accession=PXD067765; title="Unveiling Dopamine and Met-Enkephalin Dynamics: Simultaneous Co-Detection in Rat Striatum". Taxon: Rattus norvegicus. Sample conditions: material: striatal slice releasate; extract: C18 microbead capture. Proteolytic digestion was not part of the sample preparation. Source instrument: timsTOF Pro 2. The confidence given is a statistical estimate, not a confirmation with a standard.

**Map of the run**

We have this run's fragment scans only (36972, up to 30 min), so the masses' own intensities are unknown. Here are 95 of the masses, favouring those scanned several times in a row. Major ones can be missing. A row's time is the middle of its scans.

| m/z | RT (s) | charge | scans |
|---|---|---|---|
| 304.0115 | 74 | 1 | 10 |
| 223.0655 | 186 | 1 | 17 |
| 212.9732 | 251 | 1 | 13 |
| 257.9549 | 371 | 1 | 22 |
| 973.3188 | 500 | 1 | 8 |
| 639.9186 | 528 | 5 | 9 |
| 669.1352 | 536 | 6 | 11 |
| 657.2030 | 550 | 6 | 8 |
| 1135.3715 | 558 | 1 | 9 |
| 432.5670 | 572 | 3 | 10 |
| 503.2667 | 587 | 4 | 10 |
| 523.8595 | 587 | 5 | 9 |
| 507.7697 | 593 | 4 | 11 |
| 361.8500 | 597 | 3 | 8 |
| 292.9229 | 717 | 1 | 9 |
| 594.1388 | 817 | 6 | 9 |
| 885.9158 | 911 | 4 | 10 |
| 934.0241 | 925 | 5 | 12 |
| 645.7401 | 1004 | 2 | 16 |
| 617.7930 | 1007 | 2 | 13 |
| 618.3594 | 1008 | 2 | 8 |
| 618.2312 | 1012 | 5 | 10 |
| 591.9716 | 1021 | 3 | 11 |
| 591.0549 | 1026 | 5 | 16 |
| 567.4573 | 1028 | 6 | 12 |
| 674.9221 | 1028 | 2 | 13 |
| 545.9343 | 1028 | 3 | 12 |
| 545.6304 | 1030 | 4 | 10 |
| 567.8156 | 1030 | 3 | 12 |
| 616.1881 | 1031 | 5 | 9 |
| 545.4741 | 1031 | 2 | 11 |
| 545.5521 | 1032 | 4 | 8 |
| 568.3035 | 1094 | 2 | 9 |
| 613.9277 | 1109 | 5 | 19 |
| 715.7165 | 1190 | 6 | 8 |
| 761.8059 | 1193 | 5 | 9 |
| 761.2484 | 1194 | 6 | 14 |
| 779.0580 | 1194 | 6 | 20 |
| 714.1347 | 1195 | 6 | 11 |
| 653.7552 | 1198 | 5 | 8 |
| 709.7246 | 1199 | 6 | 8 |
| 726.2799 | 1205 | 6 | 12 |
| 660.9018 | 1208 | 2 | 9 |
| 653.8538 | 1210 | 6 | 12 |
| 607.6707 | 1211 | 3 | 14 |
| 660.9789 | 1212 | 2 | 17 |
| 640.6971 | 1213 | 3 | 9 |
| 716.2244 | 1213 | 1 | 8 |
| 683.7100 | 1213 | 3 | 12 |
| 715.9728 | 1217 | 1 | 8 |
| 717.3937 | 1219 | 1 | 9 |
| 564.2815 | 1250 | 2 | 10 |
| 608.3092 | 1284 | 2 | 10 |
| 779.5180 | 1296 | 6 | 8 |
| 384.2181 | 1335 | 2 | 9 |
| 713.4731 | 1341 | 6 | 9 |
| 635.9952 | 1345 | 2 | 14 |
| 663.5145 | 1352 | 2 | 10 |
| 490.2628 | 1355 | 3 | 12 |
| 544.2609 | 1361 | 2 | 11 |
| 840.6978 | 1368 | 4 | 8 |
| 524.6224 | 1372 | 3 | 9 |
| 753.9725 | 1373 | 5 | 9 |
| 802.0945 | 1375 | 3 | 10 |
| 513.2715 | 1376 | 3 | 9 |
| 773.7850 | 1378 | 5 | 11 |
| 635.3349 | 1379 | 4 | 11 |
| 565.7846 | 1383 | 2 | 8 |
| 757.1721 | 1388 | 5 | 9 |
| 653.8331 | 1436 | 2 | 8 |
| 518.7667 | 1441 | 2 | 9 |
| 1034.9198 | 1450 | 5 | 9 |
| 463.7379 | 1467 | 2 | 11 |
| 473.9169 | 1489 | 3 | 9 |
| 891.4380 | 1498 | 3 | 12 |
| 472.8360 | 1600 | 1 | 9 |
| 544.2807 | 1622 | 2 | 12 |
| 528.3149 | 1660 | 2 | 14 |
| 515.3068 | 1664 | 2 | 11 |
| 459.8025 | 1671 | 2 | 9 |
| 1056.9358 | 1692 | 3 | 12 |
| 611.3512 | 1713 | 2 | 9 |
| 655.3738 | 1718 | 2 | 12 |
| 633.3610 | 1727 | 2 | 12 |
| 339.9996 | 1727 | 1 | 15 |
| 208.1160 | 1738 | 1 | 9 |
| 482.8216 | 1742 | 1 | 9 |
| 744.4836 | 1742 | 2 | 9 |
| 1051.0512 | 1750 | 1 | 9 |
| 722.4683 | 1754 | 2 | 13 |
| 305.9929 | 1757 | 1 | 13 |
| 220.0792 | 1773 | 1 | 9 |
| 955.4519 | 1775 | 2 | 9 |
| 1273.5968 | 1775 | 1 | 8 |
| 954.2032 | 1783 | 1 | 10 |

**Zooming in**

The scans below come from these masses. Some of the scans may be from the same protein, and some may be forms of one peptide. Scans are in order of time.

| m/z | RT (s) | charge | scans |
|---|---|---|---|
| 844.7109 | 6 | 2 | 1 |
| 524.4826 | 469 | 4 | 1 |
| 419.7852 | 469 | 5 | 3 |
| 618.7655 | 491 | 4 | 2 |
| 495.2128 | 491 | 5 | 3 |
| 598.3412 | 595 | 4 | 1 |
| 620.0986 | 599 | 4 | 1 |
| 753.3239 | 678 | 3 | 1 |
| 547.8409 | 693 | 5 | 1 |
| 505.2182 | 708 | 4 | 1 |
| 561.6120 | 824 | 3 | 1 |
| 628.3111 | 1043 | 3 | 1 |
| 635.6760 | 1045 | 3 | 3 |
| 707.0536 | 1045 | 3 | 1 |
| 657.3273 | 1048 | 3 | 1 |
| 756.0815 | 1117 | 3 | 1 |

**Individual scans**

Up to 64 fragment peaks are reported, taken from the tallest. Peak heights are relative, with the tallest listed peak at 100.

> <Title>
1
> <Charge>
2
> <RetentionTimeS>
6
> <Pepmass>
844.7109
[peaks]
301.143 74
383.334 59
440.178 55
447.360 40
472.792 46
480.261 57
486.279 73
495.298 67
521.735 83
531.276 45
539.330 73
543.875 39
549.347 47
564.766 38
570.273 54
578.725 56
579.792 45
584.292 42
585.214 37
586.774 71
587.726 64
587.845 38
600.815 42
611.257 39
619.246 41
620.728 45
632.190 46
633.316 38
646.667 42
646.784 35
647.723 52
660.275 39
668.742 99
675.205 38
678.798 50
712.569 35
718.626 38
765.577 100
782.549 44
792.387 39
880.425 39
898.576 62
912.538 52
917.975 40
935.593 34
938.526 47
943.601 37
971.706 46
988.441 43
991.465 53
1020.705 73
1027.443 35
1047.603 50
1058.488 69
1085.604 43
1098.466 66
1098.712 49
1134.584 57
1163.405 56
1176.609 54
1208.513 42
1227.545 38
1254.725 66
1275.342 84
Best candidate: no confident match

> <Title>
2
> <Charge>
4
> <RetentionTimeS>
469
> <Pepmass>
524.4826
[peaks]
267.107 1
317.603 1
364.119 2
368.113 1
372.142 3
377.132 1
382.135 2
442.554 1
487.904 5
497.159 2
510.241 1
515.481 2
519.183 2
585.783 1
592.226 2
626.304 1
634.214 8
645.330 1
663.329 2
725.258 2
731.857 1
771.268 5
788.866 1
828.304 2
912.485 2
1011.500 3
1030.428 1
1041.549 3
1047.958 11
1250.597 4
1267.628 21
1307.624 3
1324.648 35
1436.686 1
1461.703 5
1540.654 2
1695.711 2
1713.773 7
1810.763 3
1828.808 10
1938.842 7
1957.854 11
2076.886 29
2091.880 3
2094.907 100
Best candidate: HEDHDHGPEELHRHHRG (99%)
From: Solute carrier family 39 member 10 (Slc39a10, D4A517)
Explained peaks:
| m/z | ion |
|---|---|
| 2094.907 | prec |
| 1324.648 | y11 |
| 1267.628 | y10 |
| 1957.854 | y16 |
| 1047.958 | prec 2+ |
| 1828.808 | y15 |
| 634.214 | b5 |
| 1713.773 | y14 |
| 487.904 | y12 3+ |
| 771.268 | b6 |
| 1461.703 | y12 |
| 1250.597 | y10-NH3 |
| 1041.549 | y8 |
| 1307.624 | y11-NH3 |
| 1810.763 | y15-H2O |
| 497.159 | internal EDHD |
| 364.119 | b3-H2O |
| 382.135 | b3 |
| 519.183 | b4 |
| 592.226 | b10 2+ |
| 912.485 | y7 |
| 828.304 | b7 |
| 788.866 | y13 2+ |
| 317.603 | b5 2+ |
| 645.330 | y5-NH3 |
| 267.107 | b2 |
| 368.113 | internal DHD |
| 377.132 | b6-H2O 2+ |
| 585.783 | y9 2+ |

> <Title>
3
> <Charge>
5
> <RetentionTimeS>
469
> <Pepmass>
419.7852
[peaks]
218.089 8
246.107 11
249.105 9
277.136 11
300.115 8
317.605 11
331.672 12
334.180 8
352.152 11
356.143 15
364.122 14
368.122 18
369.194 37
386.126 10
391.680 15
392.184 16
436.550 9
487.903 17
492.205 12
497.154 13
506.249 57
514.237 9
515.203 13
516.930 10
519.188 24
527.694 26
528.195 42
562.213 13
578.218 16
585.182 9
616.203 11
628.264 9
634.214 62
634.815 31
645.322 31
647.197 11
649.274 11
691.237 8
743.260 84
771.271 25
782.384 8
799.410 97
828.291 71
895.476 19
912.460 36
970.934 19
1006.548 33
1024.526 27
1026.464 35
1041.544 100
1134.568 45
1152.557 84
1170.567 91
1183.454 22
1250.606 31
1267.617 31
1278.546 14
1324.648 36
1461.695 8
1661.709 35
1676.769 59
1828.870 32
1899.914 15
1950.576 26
Same neutral mass as scan 2, at another charge and at about the same time. The peaks in common include that scan's b5 2+, b6, b7, y8, y10, y11, y12 and y12 3+.
Best candidate: HEDHDHGPEELHRHHRG (99%)
From: Solute carrier family 39 member 10 (Slc39a10, D4A517)
Explained peaks:
| m/z | ion |
|---|---|
| 1041.544 | y8 |
| 799.410 | y6 |
| 1170.567 | y9 |
| 1152.557 | y9-H2O |
| 828.291 | b7 |
| 634.214 | b5 |
| 506.249 | y4 |
| 369.194 | y3 |
| 1324.648 | y11 |
| 1250.606 | y10-NH3 |
| 645.322 | y5-NH3 |
| 1267.617 | y10 |
| 1024.526 | y8-NH3 |
| 527.694 | b9 2+ |
| 771.271 | b6 |
| 519.188 | b4 |
| 970.934 | y16-NH3 2+ |
| 895.476 | y7-NH3 |
| 487.903 | y12 3+ |
| 356.143 | internal PEE |
| 364.122 | b3-H2O |
| 497.154 | internal EDHD |
| 331.672 | y5 2+ |
| 616.203 | b5-H2O |
| 317.605 | b5 2+ |
| 1461.695 | y12 |
| 782.384 | y6-NH3 |

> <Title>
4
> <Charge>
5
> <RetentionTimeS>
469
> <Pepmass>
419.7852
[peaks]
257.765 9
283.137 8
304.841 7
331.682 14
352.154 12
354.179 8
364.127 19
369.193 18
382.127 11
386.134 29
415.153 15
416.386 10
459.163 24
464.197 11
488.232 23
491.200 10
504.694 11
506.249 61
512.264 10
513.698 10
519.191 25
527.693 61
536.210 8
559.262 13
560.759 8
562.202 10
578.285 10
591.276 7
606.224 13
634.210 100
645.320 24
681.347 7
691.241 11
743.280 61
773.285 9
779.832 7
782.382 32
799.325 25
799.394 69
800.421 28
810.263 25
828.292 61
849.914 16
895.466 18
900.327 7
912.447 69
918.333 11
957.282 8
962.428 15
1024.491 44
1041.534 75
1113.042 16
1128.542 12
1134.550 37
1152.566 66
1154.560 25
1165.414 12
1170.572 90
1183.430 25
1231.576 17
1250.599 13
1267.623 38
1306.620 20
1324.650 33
Same precursor as scan 3 and at about the same time. Shared peaks include scan 3's b9 2+, y3, y4, y6, y8, y9, y10 and y11.
Best candidate: HEDHDHGPEELHRHHRG (99%)
From: Solute carrier family 39 member 10 (Slc39a10, D4A517)
Explained peaks:
| m/z | ion |
|---|---|
| 634.210 | b5 |
| 1170.572 | y9 |
| 1041.534 | y8 |
| 799.394 | y6 |
| 1152.566 | y9-H2O |
| 527.693 | b9 2+ |
| 506.249 | y4 |
| 828.292 | b7 |
| 1024.491 | y8-NH3 |
| 1267.623 | y10 |
| 1324.650 | y11 |
| 782.382 | y6-NH3 |
| 386.134 | b6 2+ |
| 1183.430 | b10 |
| 810.263 | b7-H2O |
| 519.191 | b4 |
| 645.320 | y5-NH3 |
| 1306.620 | y11-H2O |
| 364.127 | b3-H2O |
| 369.193 | y3 |
| 895.466 | y7-NH3 |
| 331.682 | y5 2+ |
| 606.224 | a5 |
| 1250.599 | y10-NH3 |
| 1165.414 | b10-H2O |
| 382.127 | b3 |
| 491.200 | a4 |
| 512.264 | y8-H2O 2+ |
| 416.386 | prec-NH3 5+ |
| 257.765 | b6 3+ |
| 304.841 | y7 3+ |

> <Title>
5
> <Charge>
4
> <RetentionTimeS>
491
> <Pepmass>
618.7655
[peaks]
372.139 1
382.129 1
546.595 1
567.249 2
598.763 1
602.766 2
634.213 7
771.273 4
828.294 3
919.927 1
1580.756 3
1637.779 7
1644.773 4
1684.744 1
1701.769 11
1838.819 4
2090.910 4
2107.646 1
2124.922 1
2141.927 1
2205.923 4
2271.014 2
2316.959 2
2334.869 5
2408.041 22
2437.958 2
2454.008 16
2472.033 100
Against scan 2, this peptide measures about 377.13 Da heavier. Shared peaks include scan 2's b3, b5, b6 and b7. Shifted by that mass: scan 2's y10 to 1644.773 (y13 here), y11 to 1701.769 (y14 here), y12 to 1838.819 (y15 here), y14 to 2090.910 (y17 here), y15 to 2205.923 (y18 here).
Best candidate: HEDHDHGPEELHRHHRGM(+15.99)TE (90%)
From: Solute carrier family 39 member 10 (Slc39a10, D4A517)
Explained peaks:
| m/z | ion |
|---|---|
| 2472.033 | prec |
| 1701.769 | y14 |
| 634.213 | b5 |
| 1637.779 | y14-CH4SO |
| 1644.773 | y13 |
| 1838.819 | y15 |
| 2090.910 | y17 |
| 771.273 | b6 |
| 2205.923 | y18 |
| 1580.756 | y13-CH4SO |
| 828.294 | b7 |
| 2316.959 | y19-H2O |
| 602.766 | prec-CH4SO 4+ |
| 2141.927 | y18-CH4SO |
| 382.129 | b3 |
| 1684.744 | y14-NH3 |
| 919.927 | y15 2+ |

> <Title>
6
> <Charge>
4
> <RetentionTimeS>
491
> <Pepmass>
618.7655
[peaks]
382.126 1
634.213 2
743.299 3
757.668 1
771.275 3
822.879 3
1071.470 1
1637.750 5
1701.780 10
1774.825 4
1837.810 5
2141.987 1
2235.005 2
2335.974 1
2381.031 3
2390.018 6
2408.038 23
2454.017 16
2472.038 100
The same precursor as scan 5 and at about the same time. The peaks in common include scan 5's b3, b5, b6 and y14.
Best candidate: HEDHDHGPEELHRHHRGM(+15.99)TE (60%); or something else (40%)
From: Solute carrier family 39 member 10 (Slc39a10, D4A517), if the peptide is right
Explained peaks:
| m/z | ion |
|---|---|
| 2472.038 | prec |
| 1701.780 | y14 |
| 1774.825 | y15-CH4SO |
| 771.275 | b6 |
| 822.879 | y13 2+ |
| 634.213 | b5 |
| 382.126 | b3 |

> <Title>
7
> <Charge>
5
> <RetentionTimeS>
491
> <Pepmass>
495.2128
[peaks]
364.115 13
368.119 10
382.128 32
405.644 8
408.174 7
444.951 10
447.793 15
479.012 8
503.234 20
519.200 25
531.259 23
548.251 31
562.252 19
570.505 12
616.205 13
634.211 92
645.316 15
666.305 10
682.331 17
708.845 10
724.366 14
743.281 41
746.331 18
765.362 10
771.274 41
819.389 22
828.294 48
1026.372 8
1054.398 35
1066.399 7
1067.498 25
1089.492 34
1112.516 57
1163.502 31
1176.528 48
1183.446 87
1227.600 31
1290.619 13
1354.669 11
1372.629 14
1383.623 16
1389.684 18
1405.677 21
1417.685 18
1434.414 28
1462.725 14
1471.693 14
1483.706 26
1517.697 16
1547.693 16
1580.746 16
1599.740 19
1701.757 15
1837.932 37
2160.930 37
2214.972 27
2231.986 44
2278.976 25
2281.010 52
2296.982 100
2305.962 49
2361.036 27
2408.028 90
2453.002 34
The same neutral mass as scan 5, in a different charge state and at about the same time. The peaks in common include that scan's b3, b5, b6, b7 and y14.
Best candidate: HEDHDHGPEELHRHHRGM(+15.99)TE (99%)
From: Solute carrier family 39 member 10 (Slc39a10, D4A517)
Explained peaks:
| m/z | ion |
|---|---|
| 634.211 | b5 |
| 1183.446 | b10 |
| 1112.516 | b18 2+ |
| 828.294 | b7 |
| 1176.528 | y9 |
| 743.281 | a6 |
| 771.274 | b6 |
| 1054.398 | b9 |
| 382.128 | b3 |
| 1483.706 | y12-CH4SO |
| 519.200 | b4 |
| 819.389 | y7-CH4SO |
| 746.331 | y6 |
| 682.331 | y6-CH4SO |
| 1580.746 | y13-CH4SO |
| 1547.693 | y12 |
| 645.316 | y10 2+ |
| 1701.757 | y14 |
| 364.115 | b3-H2O |
| 616.205 | b5-H2O |
| 1354.669 | y11-CH4SO |
| 765.362 | y12-H2O 2+ |
| 368.119 | internal DHD |
| 405.644 | b7-H2O 2+ |

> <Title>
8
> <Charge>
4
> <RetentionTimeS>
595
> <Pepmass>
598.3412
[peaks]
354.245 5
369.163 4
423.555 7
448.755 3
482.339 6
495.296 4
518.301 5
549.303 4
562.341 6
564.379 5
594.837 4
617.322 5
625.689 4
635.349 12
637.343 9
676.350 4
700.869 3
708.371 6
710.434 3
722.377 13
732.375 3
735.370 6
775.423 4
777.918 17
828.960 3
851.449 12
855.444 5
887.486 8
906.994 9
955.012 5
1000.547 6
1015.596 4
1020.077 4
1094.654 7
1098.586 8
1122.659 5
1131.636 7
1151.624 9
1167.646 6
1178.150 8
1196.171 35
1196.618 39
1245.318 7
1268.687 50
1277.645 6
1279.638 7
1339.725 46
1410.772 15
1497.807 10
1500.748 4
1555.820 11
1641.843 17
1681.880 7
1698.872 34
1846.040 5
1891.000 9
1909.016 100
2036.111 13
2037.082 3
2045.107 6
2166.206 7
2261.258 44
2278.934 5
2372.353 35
Best candidate: KPKKPLGSGSAAPQRPIATQRTT (99%)
From: Microtubule-associated protein RP/EB family member 1 (Mapre1, Q66HR2)
Explained peaks:
| m/z | ion |
|---|---|
| 1909.016 | y19 |
| 1268.687 | y11 |
| 1339.725 | y12 |
| 1698.872 | y17 |
| 1641.843 | y16 |
| 777.918 | y15 2+ |
| 1410.772 | y13 |
| 1497.807 | y14 |
| 1891.000 | y19-H2O |
| 887.486 | y8 |
| 1131.636 | y22 2+ |
| 1681.880 | y17-NH3 |
| 1094.654 | a12 |
| 482.339 | b4 |
| 564.379 | internal PKKPL |
| 955.012 | y19 2+ |
| 354.245 | b3 |
| 1122.659 | b12 |
| 495.296 | internal QRPI |
| 2037.082 | y20 |

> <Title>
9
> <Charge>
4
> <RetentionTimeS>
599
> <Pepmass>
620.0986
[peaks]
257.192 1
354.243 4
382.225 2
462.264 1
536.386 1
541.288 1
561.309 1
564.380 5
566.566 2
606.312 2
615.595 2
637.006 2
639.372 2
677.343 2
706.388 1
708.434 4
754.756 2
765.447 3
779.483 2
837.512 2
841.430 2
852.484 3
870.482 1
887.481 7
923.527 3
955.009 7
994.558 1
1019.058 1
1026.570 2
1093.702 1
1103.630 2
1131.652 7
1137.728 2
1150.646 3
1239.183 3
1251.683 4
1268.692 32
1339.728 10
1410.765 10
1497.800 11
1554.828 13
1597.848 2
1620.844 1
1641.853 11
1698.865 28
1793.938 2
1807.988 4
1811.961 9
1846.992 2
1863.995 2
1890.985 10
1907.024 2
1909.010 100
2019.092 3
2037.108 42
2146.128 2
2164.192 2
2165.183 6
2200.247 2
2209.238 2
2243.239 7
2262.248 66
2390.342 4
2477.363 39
Relative to scan 8, the neutral mass is about 87.03 Da heavier. The peaks in common include that scan's y12, y13, y14, y16, y17, y19, y19 2+ and y20.
Best candidate: SKPKKPLGSGSAAPQRPIATQRTT (99%)
From: Microtubule-associated protein RP/EB family member 1 (Mapre1, Q66HR2)
Explained peaks:
| m/z | ion |
|---|---|
| 1909.010 | y19 |
| 2262.248 | y22 |
| 2037.108 | y20 |
| 2477.363 | prec |
| 1268.692 | y11 |
| 1698.865 | y17 |
| 1554.828 | y15 |
| 1497.800 | y14 |
| 1641.853 | y16 |
| 1890.985 | y19-H2O |
| 1339.728 | y12 |
| 1410.765 | y13 |
| 1811.961 | y18 |
| 955.009 | y19 2+ |
| 887.481 | y8 |
| 2165.183 | y21 |
| 564.380 | internal PKKPL |
| 2390.342 | y23 |
| 354.243 | internal KPK |
| 1251.683 | y11-NH3 |
| 2019.092 | y20-H2O |
| 1239.183 | prec 2+ |
| 637.006 | y19 3+ |
| 677.343 | y6 |
| 754.756 | y22 3+ |
| 1026.570 | y9-NH3 |
| 841.430 | y17-NH3 2+ |
| 606.312 | y5 |
| 1793.938 | y18-H2O |
| 615.595 | prec-H2O 4+ |
| 257.192 | internal KK |
| 561.309 | b12-NH3 2+ |
| 1019.058 | y20 2+ |

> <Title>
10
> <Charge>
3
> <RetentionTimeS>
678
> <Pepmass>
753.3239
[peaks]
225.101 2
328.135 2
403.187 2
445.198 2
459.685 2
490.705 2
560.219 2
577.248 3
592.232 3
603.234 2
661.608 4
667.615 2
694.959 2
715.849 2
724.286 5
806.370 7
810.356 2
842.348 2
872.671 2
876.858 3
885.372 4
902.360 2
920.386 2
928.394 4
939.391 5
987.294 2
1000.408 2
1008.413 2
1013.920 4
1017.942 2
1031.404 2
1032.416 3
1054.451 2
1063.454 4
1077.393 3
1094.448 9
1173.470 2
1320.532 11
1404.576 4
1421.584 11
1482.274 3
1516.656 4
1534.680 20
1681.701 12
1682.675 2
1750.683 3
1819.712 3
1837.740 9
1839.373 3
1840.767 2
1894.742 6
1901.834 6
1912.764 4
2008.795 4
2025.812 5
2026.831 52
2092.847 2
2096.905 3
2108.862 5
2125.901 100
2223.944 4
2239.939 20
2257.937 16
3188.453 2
Best candidate: SHPQKDDGDNPETIM(+15.99)SSGNVN (99%)
From: Sphingosine 1-phosphate receptor 1 (S1pr1, P48303)
Explained peaks:
| m/z | ion |
|---|---|
| 2125.901 | b20 |
| 2026.831 | b19 |
| 1534.680 | b14 |
| 2257.937 | prec |
| 1681.701 | b15 |
| 1320.532 | b12 |
| 1421.584 | b13 |
| 1094.448 | b10 |
| 1837.740 | b17-H2O |
| 1894.742 | b18-H2O |
| 724.286 | y7 |
| 2108.862 | b20-NH3 |
| 1516.656 | b14-H2O |
| 1013.920 | b19 2+ |
| 2008.795 | b19-H2O |
| 1063.454 | b20 2+ |
| 928.394 | b17 2+ |
| 1912.764 | b18 |
| 1404.576 | b13-NH3 |
| 577.248 | y6 |
| 1077.393 | b10-NH3 |
| 1750.683 | b16-H2O |
| 560.219 | y6-NH3 |
| 225.101 | b2 |
| 1054.451 | b20-H2O 2+ |
| 490.705 | b9 2+ |
| 1008.413 | y19-H2O 2+ |
| 403.187 | y4 |
| 1173.470 | b11-H2O |

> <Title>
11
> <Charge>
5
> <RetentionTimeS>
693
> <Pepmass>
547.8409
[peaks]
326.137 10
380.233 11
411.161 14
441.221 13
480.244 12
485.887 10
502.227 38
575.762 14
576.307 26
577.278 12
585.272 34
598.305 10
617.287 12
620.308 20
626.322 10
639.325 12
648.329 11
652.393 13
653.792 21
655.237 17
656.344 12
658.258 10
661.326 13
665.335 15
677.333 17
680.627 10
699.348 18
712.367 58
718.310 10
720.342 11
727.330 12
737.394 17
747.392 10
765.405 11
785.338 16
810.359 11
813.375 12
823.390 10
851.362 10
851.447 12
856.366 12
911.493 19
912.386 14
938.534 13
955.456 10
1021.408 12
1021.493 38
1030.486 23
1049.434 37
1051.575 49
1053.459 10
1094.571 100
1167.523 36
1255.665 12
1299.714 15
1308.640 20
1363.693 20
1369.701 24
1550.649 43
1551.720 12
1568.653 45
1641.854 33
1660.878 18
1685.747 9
Best candidate: HSGHELGHGHQEFDPDNEGELRHT (90%)
From: Solute carrier family 39 member 10 (Slc39a10, D4A517)
Explained peaks:
| m/z | ion |
|---|---|
| 712.367 | y6 |
| 1568.653 | b14 |
| 1550.649 | b14-H2O |
| 1049.434 | b10 |
| 1167.523 | y10 |
| 653.792 | b12 2+ |
| 411.161 | internal SGHE |
| 912.386 | b9 |
| 575.762 | y10-NH3 2+ |
| 661.326 | b6 |
| 727.330 | b13 2+ |
| 1053.459 | y9-NH3 |
| 955.456 | y8 |
| 823.390 | y7-H2O |
| 718.310 | b7 |

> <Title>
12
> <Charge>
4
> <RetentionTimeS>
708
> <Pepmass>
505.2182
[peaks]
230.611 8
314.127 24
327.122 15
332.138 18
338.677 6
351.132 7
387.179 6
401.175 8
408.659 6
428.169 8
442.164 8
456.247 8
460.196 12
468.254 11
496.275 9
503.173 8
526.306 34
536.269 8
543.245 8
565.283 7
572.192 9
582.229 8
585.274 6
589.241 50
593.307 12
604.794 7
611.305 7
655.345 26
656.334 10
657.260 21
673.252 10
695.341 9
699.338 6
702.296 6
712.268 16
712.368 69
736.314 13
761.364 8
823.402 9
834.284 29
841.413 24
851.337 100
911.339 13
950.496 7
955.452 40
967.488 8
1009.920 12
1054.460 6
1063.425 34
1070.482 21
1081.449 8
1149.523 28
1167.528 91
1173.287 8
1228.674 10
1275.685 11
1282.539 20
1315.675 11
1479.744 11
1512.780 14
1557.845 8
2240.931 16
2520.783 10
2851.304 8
Relative to scan 11, this peptide measures about 717.32 Da lighter. The peaks in common include scan 11's y6, y8 and y10. Shifted by that mass: that scan's b14 to 851.337 (b7 here).
Best candidate: HGHQEFDPDNEGELRHT (99%)
From: Solute carrier family 39 member 10 (Slc39a10, D4A517)
Explained peaks:
| m/z | ion |
|---|---|
| 851.337 | b7 |
| 1167.528 | y10 |
| 712.368 | y6 |
| 589.241 | b5 |
| 955.452 | y8 |
| 1063.425 | b9 |
| 526.306 | y4 |
| 1149.523 | y10-H2O |
| 655.345 | y5 |
| 314.127 | b3-H2O |
| 841.413 | y7 |
| 1070.482 | y9 |
| 1282.539 | y11 |
| 332.138 | b3 |
| 327.122 | internal PDN |
| 736.314 | b6 |
| 460.196 | b4 |
| 673.252 | b12-H2O 2+ |
| 695.341 | y6-NH3 |
| 823.402 | y7-H2O |
| 456.247 | internal GELR |
| 230.611 | b4 2+ |

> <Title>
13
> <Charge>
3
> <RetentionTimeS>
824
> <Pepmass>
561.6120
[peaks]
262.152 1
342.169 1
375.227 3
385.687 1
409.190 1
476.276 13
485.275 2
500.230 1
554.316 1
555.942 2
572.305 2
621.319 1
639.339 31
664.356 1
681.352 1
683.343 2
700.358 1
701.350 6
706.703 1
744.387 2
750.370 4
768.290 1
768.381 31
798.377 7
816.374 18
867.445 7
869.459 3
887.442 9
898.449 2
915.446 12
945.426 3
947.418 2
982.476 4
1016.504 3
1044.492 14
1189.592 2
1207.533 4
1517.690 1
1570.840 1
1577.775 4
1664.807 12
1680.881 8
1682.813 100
Best candidate: (+42.01)-SRKASEDVEYTLRS (98%)
From: Proton myo-inositol cotransporter (Slc2a13, Q921A2)
Explained peaks:
| m/z | ion |
|---|---|
| 1682.813 | prec |
| 639.339 | y5 |
| 768.381 | y6 |
| 816.374 | b7 |
| 1044.492 | b9 |
| 476.276 | y4 |
| 915.446 | b8 |
| 887.442 | a8 |
| 798.377 | b7-H2O |
| 867.445 | y7 |
| 701.350 | b6 |
| 1207.533 | b10 |
| 1577.775 | b13 |
| 982.476 | y8 |
| 750.370 | y6-H2O |
| 375.227 | y3 |
| 572.305 | b5 |
| 683.343 | b6-H2O |
| 555.942 | prec-NH3 3+ |
| 485.275 | b4 |
| 621.319 | y5-H2O |
| 262.152 | y2 |
| 342.169 | b6-H2O 2+ |

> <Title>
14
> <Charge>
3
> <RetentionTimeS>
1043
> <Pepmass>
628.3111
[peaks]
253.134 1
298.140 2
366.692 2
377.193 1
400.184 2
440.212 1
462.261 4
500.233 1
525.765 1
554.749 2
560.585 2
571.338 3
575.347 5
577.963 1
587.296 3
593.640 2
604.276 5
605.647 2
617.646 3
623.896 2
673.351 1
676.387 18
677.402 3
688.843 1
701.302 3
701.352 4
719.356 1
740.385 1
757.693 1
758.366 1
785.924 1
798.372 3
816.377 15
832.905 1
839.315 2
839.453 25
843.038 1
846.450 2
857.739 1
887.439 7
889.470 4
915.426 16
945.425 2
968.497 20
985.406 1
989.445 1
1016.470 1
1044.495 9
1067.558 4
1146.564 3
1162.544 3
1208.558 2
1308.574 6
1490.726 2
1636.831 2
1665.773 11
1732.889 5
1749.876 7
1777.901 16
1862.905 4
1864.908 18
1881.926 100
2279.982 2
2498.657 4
Compared with scan 13, the neutral mass is about 200.10 Da heavier. Shared peaks include scan 13's b6, b7, b8 and b9. Moved by the same mass: scan 13's b13 to 1777.901 (b15 here), y2 to 462.261 (y4 here), y4 to 676.387 (y6 here), y5 to 839.453 (y7 here), y6 to 968.497 (y8 here).
Best candidate: (+42.01)-SRKASEDVEYTLRSLS (98%)
From: Proton myo-inositol cotransporter (Slc2a13, Q921A2)
Explained peaks:
| m/z | ion |
|---|---|
| 839.453 | y7 |
| 968.497 | y8 |
| 676.387 | y6 |
| 915.426 | b8 |
| 1777.901 | b15 |
| 816.377 | b7 |
| 1044.495 | b9 |
| 1749.876 | a15 |
| 887.439 | a8 |
| 1308.574 | b11 |
| 604.276 | b10 2+ |
| 575.347 | y5 |
| 701.352 | b6 |
| 462.261 | y4 |
| 1067.558 | y9 |
| 798.372 | b7-H2O |
| 677.402 | y6 iso1 |
| 400.184 | b7-NH3 2+ |
| 673.351 | a6 |
| 525.765 | y9-NH3 2+ |
| 832.905 | b14 2+ |

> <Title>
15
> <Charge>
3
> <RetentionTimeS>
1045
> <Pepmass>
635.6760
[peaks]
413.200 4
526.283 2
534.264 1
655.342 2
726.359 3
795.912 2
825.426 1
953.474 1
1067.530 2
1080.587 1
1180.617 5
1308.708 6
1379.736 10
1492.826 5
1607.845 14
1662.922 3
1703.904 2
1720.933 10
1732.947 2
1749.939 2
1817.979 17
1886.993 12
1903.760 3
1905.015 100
Best candidate: SPLDLAKLNQVARQQSH (99%)
From: Poly(rC) binding protein 1 (Pcbp1, A0A8I6AH91)
Explained peaks:
| m/z | ion |
|---|---|
| 1905.015 | prec |
| 1817.979 | y16 |
| 1607.845 | y14 |
| 1379.736 | y12 |
| 1720.933 | y15 |
| 1308.708 | y11 |
| 1492.826 | y13 |
| 1180.617 | y10 |
| 413.200 | b4 |
| 726.359 | y6 |
| 1662.922 | b15 |
| 1749.939 | b16 |
| 1067.530 | y9 |
| 526.283 | b5 |
| 795.912 | y14-NH3 2+ |
| 1703.904 | y15-NH3 |
| 1732.947 | b16-NH3 |
| 953.474 | y8 |
| 825.426 | y7 |
| 1080.587 | b10 |
| 534.264 | y9 2+ |

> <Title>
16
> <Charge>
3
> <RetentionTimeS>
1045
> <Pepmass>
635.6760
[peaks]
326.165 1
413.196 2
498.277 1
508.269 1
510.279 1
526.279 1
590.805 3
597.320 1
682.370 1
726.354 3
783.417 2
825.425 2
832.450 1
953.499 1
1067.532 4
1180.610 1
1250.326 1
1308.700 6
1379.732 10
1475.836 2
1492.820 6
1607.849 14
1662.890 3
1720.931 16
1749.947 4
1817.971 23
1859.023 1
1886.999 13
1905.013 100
Same precursor as scan 15 and at about the same time. The peaks in common include scan 15's y9, y10, y11, y12, y13, y14, y15 and y16.
Best candidate: SPLDLAKLNQVARQQSH (99%)
From: Poly(rC) binding protein 1 (Pcbp1, A0A8I6AH91)
Explained peaks:
| m/z | ion |
|---|---|
| 1905.013 | prec |
| 1817.971 | y16 |
| 1720.931 | y15 |
| 1607.849 | y14 |
| 1379.732 | y12 |
| 1308.700 | y11 |
| 1492.820 | y13 |
| 1749.947 | b16 |
| 1067.532 | y9 |
| 590.805 | y10 2+ |
| 1662.890 | b15 |
| 726.354 | y6 |
| 413.196 | b4 |
| 825.425 | y7 |
| 526.279 | b5 |
| 597.320 | b6 |
| 1180.610 | y10 |
| 953.499 | y8 |
| 508.269 | b5-H2O |
| 326.165 | internal PLD |

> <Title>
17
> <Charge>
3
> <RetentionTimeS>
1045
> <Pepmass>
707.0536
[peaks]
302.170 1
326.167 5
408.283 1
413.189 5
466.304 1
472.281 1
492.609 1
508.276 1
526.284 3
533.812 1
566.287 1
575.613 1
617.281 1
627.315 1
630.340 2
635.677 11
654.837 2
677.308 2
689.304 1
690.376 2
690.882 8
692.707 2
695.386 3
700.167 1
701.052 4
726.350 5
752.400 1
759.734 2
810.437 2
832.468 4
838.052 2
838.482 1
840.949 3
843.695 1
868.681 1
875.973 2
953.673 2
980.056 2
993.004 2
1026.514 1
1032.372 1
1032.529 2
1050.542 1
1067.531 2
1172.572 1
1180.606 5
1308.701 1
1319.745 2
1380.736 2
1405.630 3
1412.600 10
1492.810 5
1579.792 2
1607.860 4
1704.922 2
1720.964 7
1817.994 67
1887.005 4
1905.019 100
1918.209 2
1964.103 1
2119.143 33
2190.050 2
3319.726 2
Relative to scan 15, the neutral mass is about 214.13 Da heavier. Shared peaks include scan 15's y6, y9, y10, y11, y13, y14, y15 and y16. Moved by the same mass: scan 15's b16 to 1964.103 (b18 here).
Best candidate: TISPLDLAKLNQVARQQSH (99%)
From: Poly(rC) binding protein 1 (Pcbp1, A0A8I6AH91)
Explained peaks:
| m/z | ion |
|---|---|
| 1905.019 | y17 |
| 1817.994 | y16 |
| 2119.143 | prec |
| 635.677 | y17 3+ |
| 1720.964 | y15 |
| 1180.606 | y10 |
| 726.350 | y6 |
| 326.167 | internal PLD |
| 1492.810 | y13 |
| 1607.860 | y14 |
| 1887.005 | y17-H2O |
| 701.052 | prec-H2O 3+ |
| 690.376 | y12 2+ |
| 1067.531 | y9 |
| 654.837 | y11 2+ |
| 1308.701 | y11 |
| 1964.103 | b18 |
| 627.315 | b6 |
| 302.170 | b3 |

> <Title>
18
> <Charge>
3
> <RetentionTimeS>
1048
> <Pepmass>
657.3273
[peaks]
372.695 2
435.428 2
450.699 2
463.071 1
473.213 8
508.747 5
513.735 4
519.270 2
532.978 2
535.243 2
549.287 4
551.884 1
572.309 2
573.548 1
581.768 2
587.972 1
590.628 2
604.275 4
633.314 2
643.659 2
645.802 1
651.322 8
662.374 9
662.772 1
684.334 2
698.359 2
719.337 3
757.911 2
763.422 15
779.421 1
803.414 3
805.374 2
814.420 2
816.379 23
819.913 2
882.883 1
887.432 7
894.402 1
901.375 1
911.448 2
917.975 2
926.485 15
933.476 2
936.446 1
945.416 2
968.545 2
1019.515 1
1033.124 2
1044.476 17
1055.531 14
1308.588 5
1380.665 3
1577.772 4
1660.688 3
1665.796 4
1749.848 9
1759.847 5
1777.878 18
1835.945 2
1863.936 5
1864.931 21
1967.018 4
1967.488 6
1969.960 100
Against scan 14, the neutral mass is about 87.05 Da heavier. Recurring here: that scan's b7, b9, b10 2+, b11 and b15. Moved by the same mass: scan 14's y6 to 763.422 (y7 here), y7 to 926.485 (y8 here), y8 to 1055.531 (y9 here).
Best candidate: (+42.01)-SRKASEDVEYTLRSLSS (99%)
From: Proton myo-inositol cotransporter (Slc2a13, Q921A2)
Explained peaks:
| m/z | ion |
|---|---|
| 1969.960 | prec |
| 816.379 | b7 |
| 1864.931 | b16 |
| 1777.878 | b15 |
| 1044.476 | b9 |
| 926.485 | y8 |
| 763.422 | y7 |
| 1055.531 | y9 |
| 662.374 | y6 |
| 651.322 | prec-H2O 3+ |
| 1759.847 | b15-H2O |
| 1308.588 | b11 |
| 513.735 | b9-H2O 2+ |
| 549.287 | y5 |
| 604.275 | b10 2+ |
| 1577.772 | b13 |
| 1380.665 | y12-H2O |
| 572.309 | b5 |
| 684.334 | b6-NH3 |
| 645.802 | b11-H2O 2+ |

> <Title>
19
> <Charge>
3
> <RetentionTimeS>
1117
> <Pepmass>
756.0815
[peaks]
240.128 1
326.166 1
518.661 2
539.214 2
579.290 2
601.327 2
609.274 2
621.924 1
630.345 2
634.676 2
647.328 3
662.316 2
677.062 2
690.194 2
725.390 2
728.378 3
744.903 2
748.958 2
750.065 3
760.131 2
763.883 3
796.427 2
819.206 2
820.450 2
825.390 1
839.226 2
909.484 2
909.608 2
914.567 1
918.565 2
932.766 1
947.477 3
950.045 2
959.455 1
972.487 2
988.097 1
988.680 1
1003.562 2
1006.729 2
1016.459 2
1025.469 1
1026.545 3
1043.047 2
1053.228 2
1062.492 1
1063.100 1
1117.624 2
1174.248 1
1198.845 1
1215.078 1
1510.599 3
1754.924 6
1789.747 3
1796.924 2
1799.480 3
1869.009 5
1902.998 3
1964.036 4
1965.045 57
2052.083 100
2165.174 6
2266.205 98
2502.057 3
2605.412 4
Compared with scan 17, this peptide measures about 147.08 Da heavier. Shifted by that mass, divided by the ion's charge: that scan's y11 2+ to 728.378 (y12 2+ here), y14 to 1754.924 (y15 here), y16 to 1965.045 (y17 here), y17 to 2052.083 (y18 here).
Best candidate: TISPLDLAKLNQVARQQSHF (90%)
From: Poly(rC) binding protein 1 (Pcbp1, A0A8I6AH91)
Explained peaks:
| m/z | ion |
|---|---|
| 2052.083 | y18 |
| 2266.205 | prec |
| 1965.045 | y17 |
| 1754.924 | y15 |
| 2165.174 | y19 |
| 1964.036 | b18 |
| 728.378 | y12 2+ |
| 750.065 | prec-H2O 3+ |
| 1026.545 | y18 2+ |
| 763.883 | y13 2+ |
| 972.487 | y8 |
| 820.450 | y14 2+ |
| 326.166 | internal PLD |

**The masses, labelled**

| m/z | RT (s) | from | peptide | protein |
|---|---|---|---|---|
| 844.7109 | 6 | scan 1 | no label | - |
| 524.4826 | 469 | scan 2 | HEDHDHGPEELHRHHRG | Slc39a10 |
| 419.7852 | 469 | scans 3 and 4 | HEDHDHGPEELHRHHRG | Slc39a10 |
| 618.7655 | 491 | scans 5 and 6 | HEDHDHGPEELHRHHRGM(+15.99)TE | Slc39a10 |
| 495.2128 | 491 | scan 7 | HEDHDHGPEELHRHHRGM(+15.99)TE | Slc39a10 |
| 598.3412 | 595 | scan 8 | KPKKPLGSGSAAPQRPIATQRTT | Mapre1 |
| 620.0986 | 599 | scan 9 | SKPKKPLGSGSAAPQRPIATQRTT | Mapre1 |
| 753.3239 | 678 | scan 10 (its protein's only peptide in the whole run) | SHPQKDDGDNPETIM(+15.99)SSGNVN | S1pr1 (rests on one peptide) |
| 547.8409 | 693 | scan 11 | HSGHELGHGHQEFDPDNEGELRHT | Slc39a10 |
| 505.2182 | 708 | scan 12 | HGHQEFDPDNEGELRHT | Slc39a10 |
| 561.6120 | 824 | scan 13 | (+42.01)-SRKASEDVEYTLRS | Slc2a13 |
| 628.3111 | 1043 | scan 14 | (+42.01)-SRKASEDVEYTLRSLS | Slc2a13 |
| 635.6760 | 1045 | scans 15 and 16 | SPLDLAKLNQVARQQSH | Pcbp1 |
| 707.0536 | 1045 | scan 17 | TISPLDLAKLNQVARQQSH | Pcbp1 |
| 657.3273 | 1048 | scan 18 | (+42.01)-SRKASEDVEYTLRSLSS | Slc2a13 |
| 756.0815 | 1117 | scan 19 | TISPLDLAKLNQVARQQSHF | Pcbp1 |

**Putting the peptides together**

- Scans 2, 3, 4, 5, 7, 11 and 12: 4 peptides of Solute carrier family 39 member 10 (Slc39a10, D4A517). These scans cover residues 36-55 and 295-318 of its 844 residues. Scan 6 may belong here too.
- Scans 8 and 9: 2 peptides of Microtubule-associated protein RP/EB family member 1 (Mapre1, Q66HR2). These scans cover residues 147-170 of its 268 residues.
- Scans 13, 14 and 18: 3 peptides of Proton myo-inositol cotransporter (Slc2a13, Q921A2). These scans cover residues 2-18 of its 637 residues.
- Scans 15, 16, 17 and 19: 3 peptides of Poly(rC) binding protein 1 (Pcbp1, A0A8I6AH91). These scans cover residues 229-248 of its 356 residues.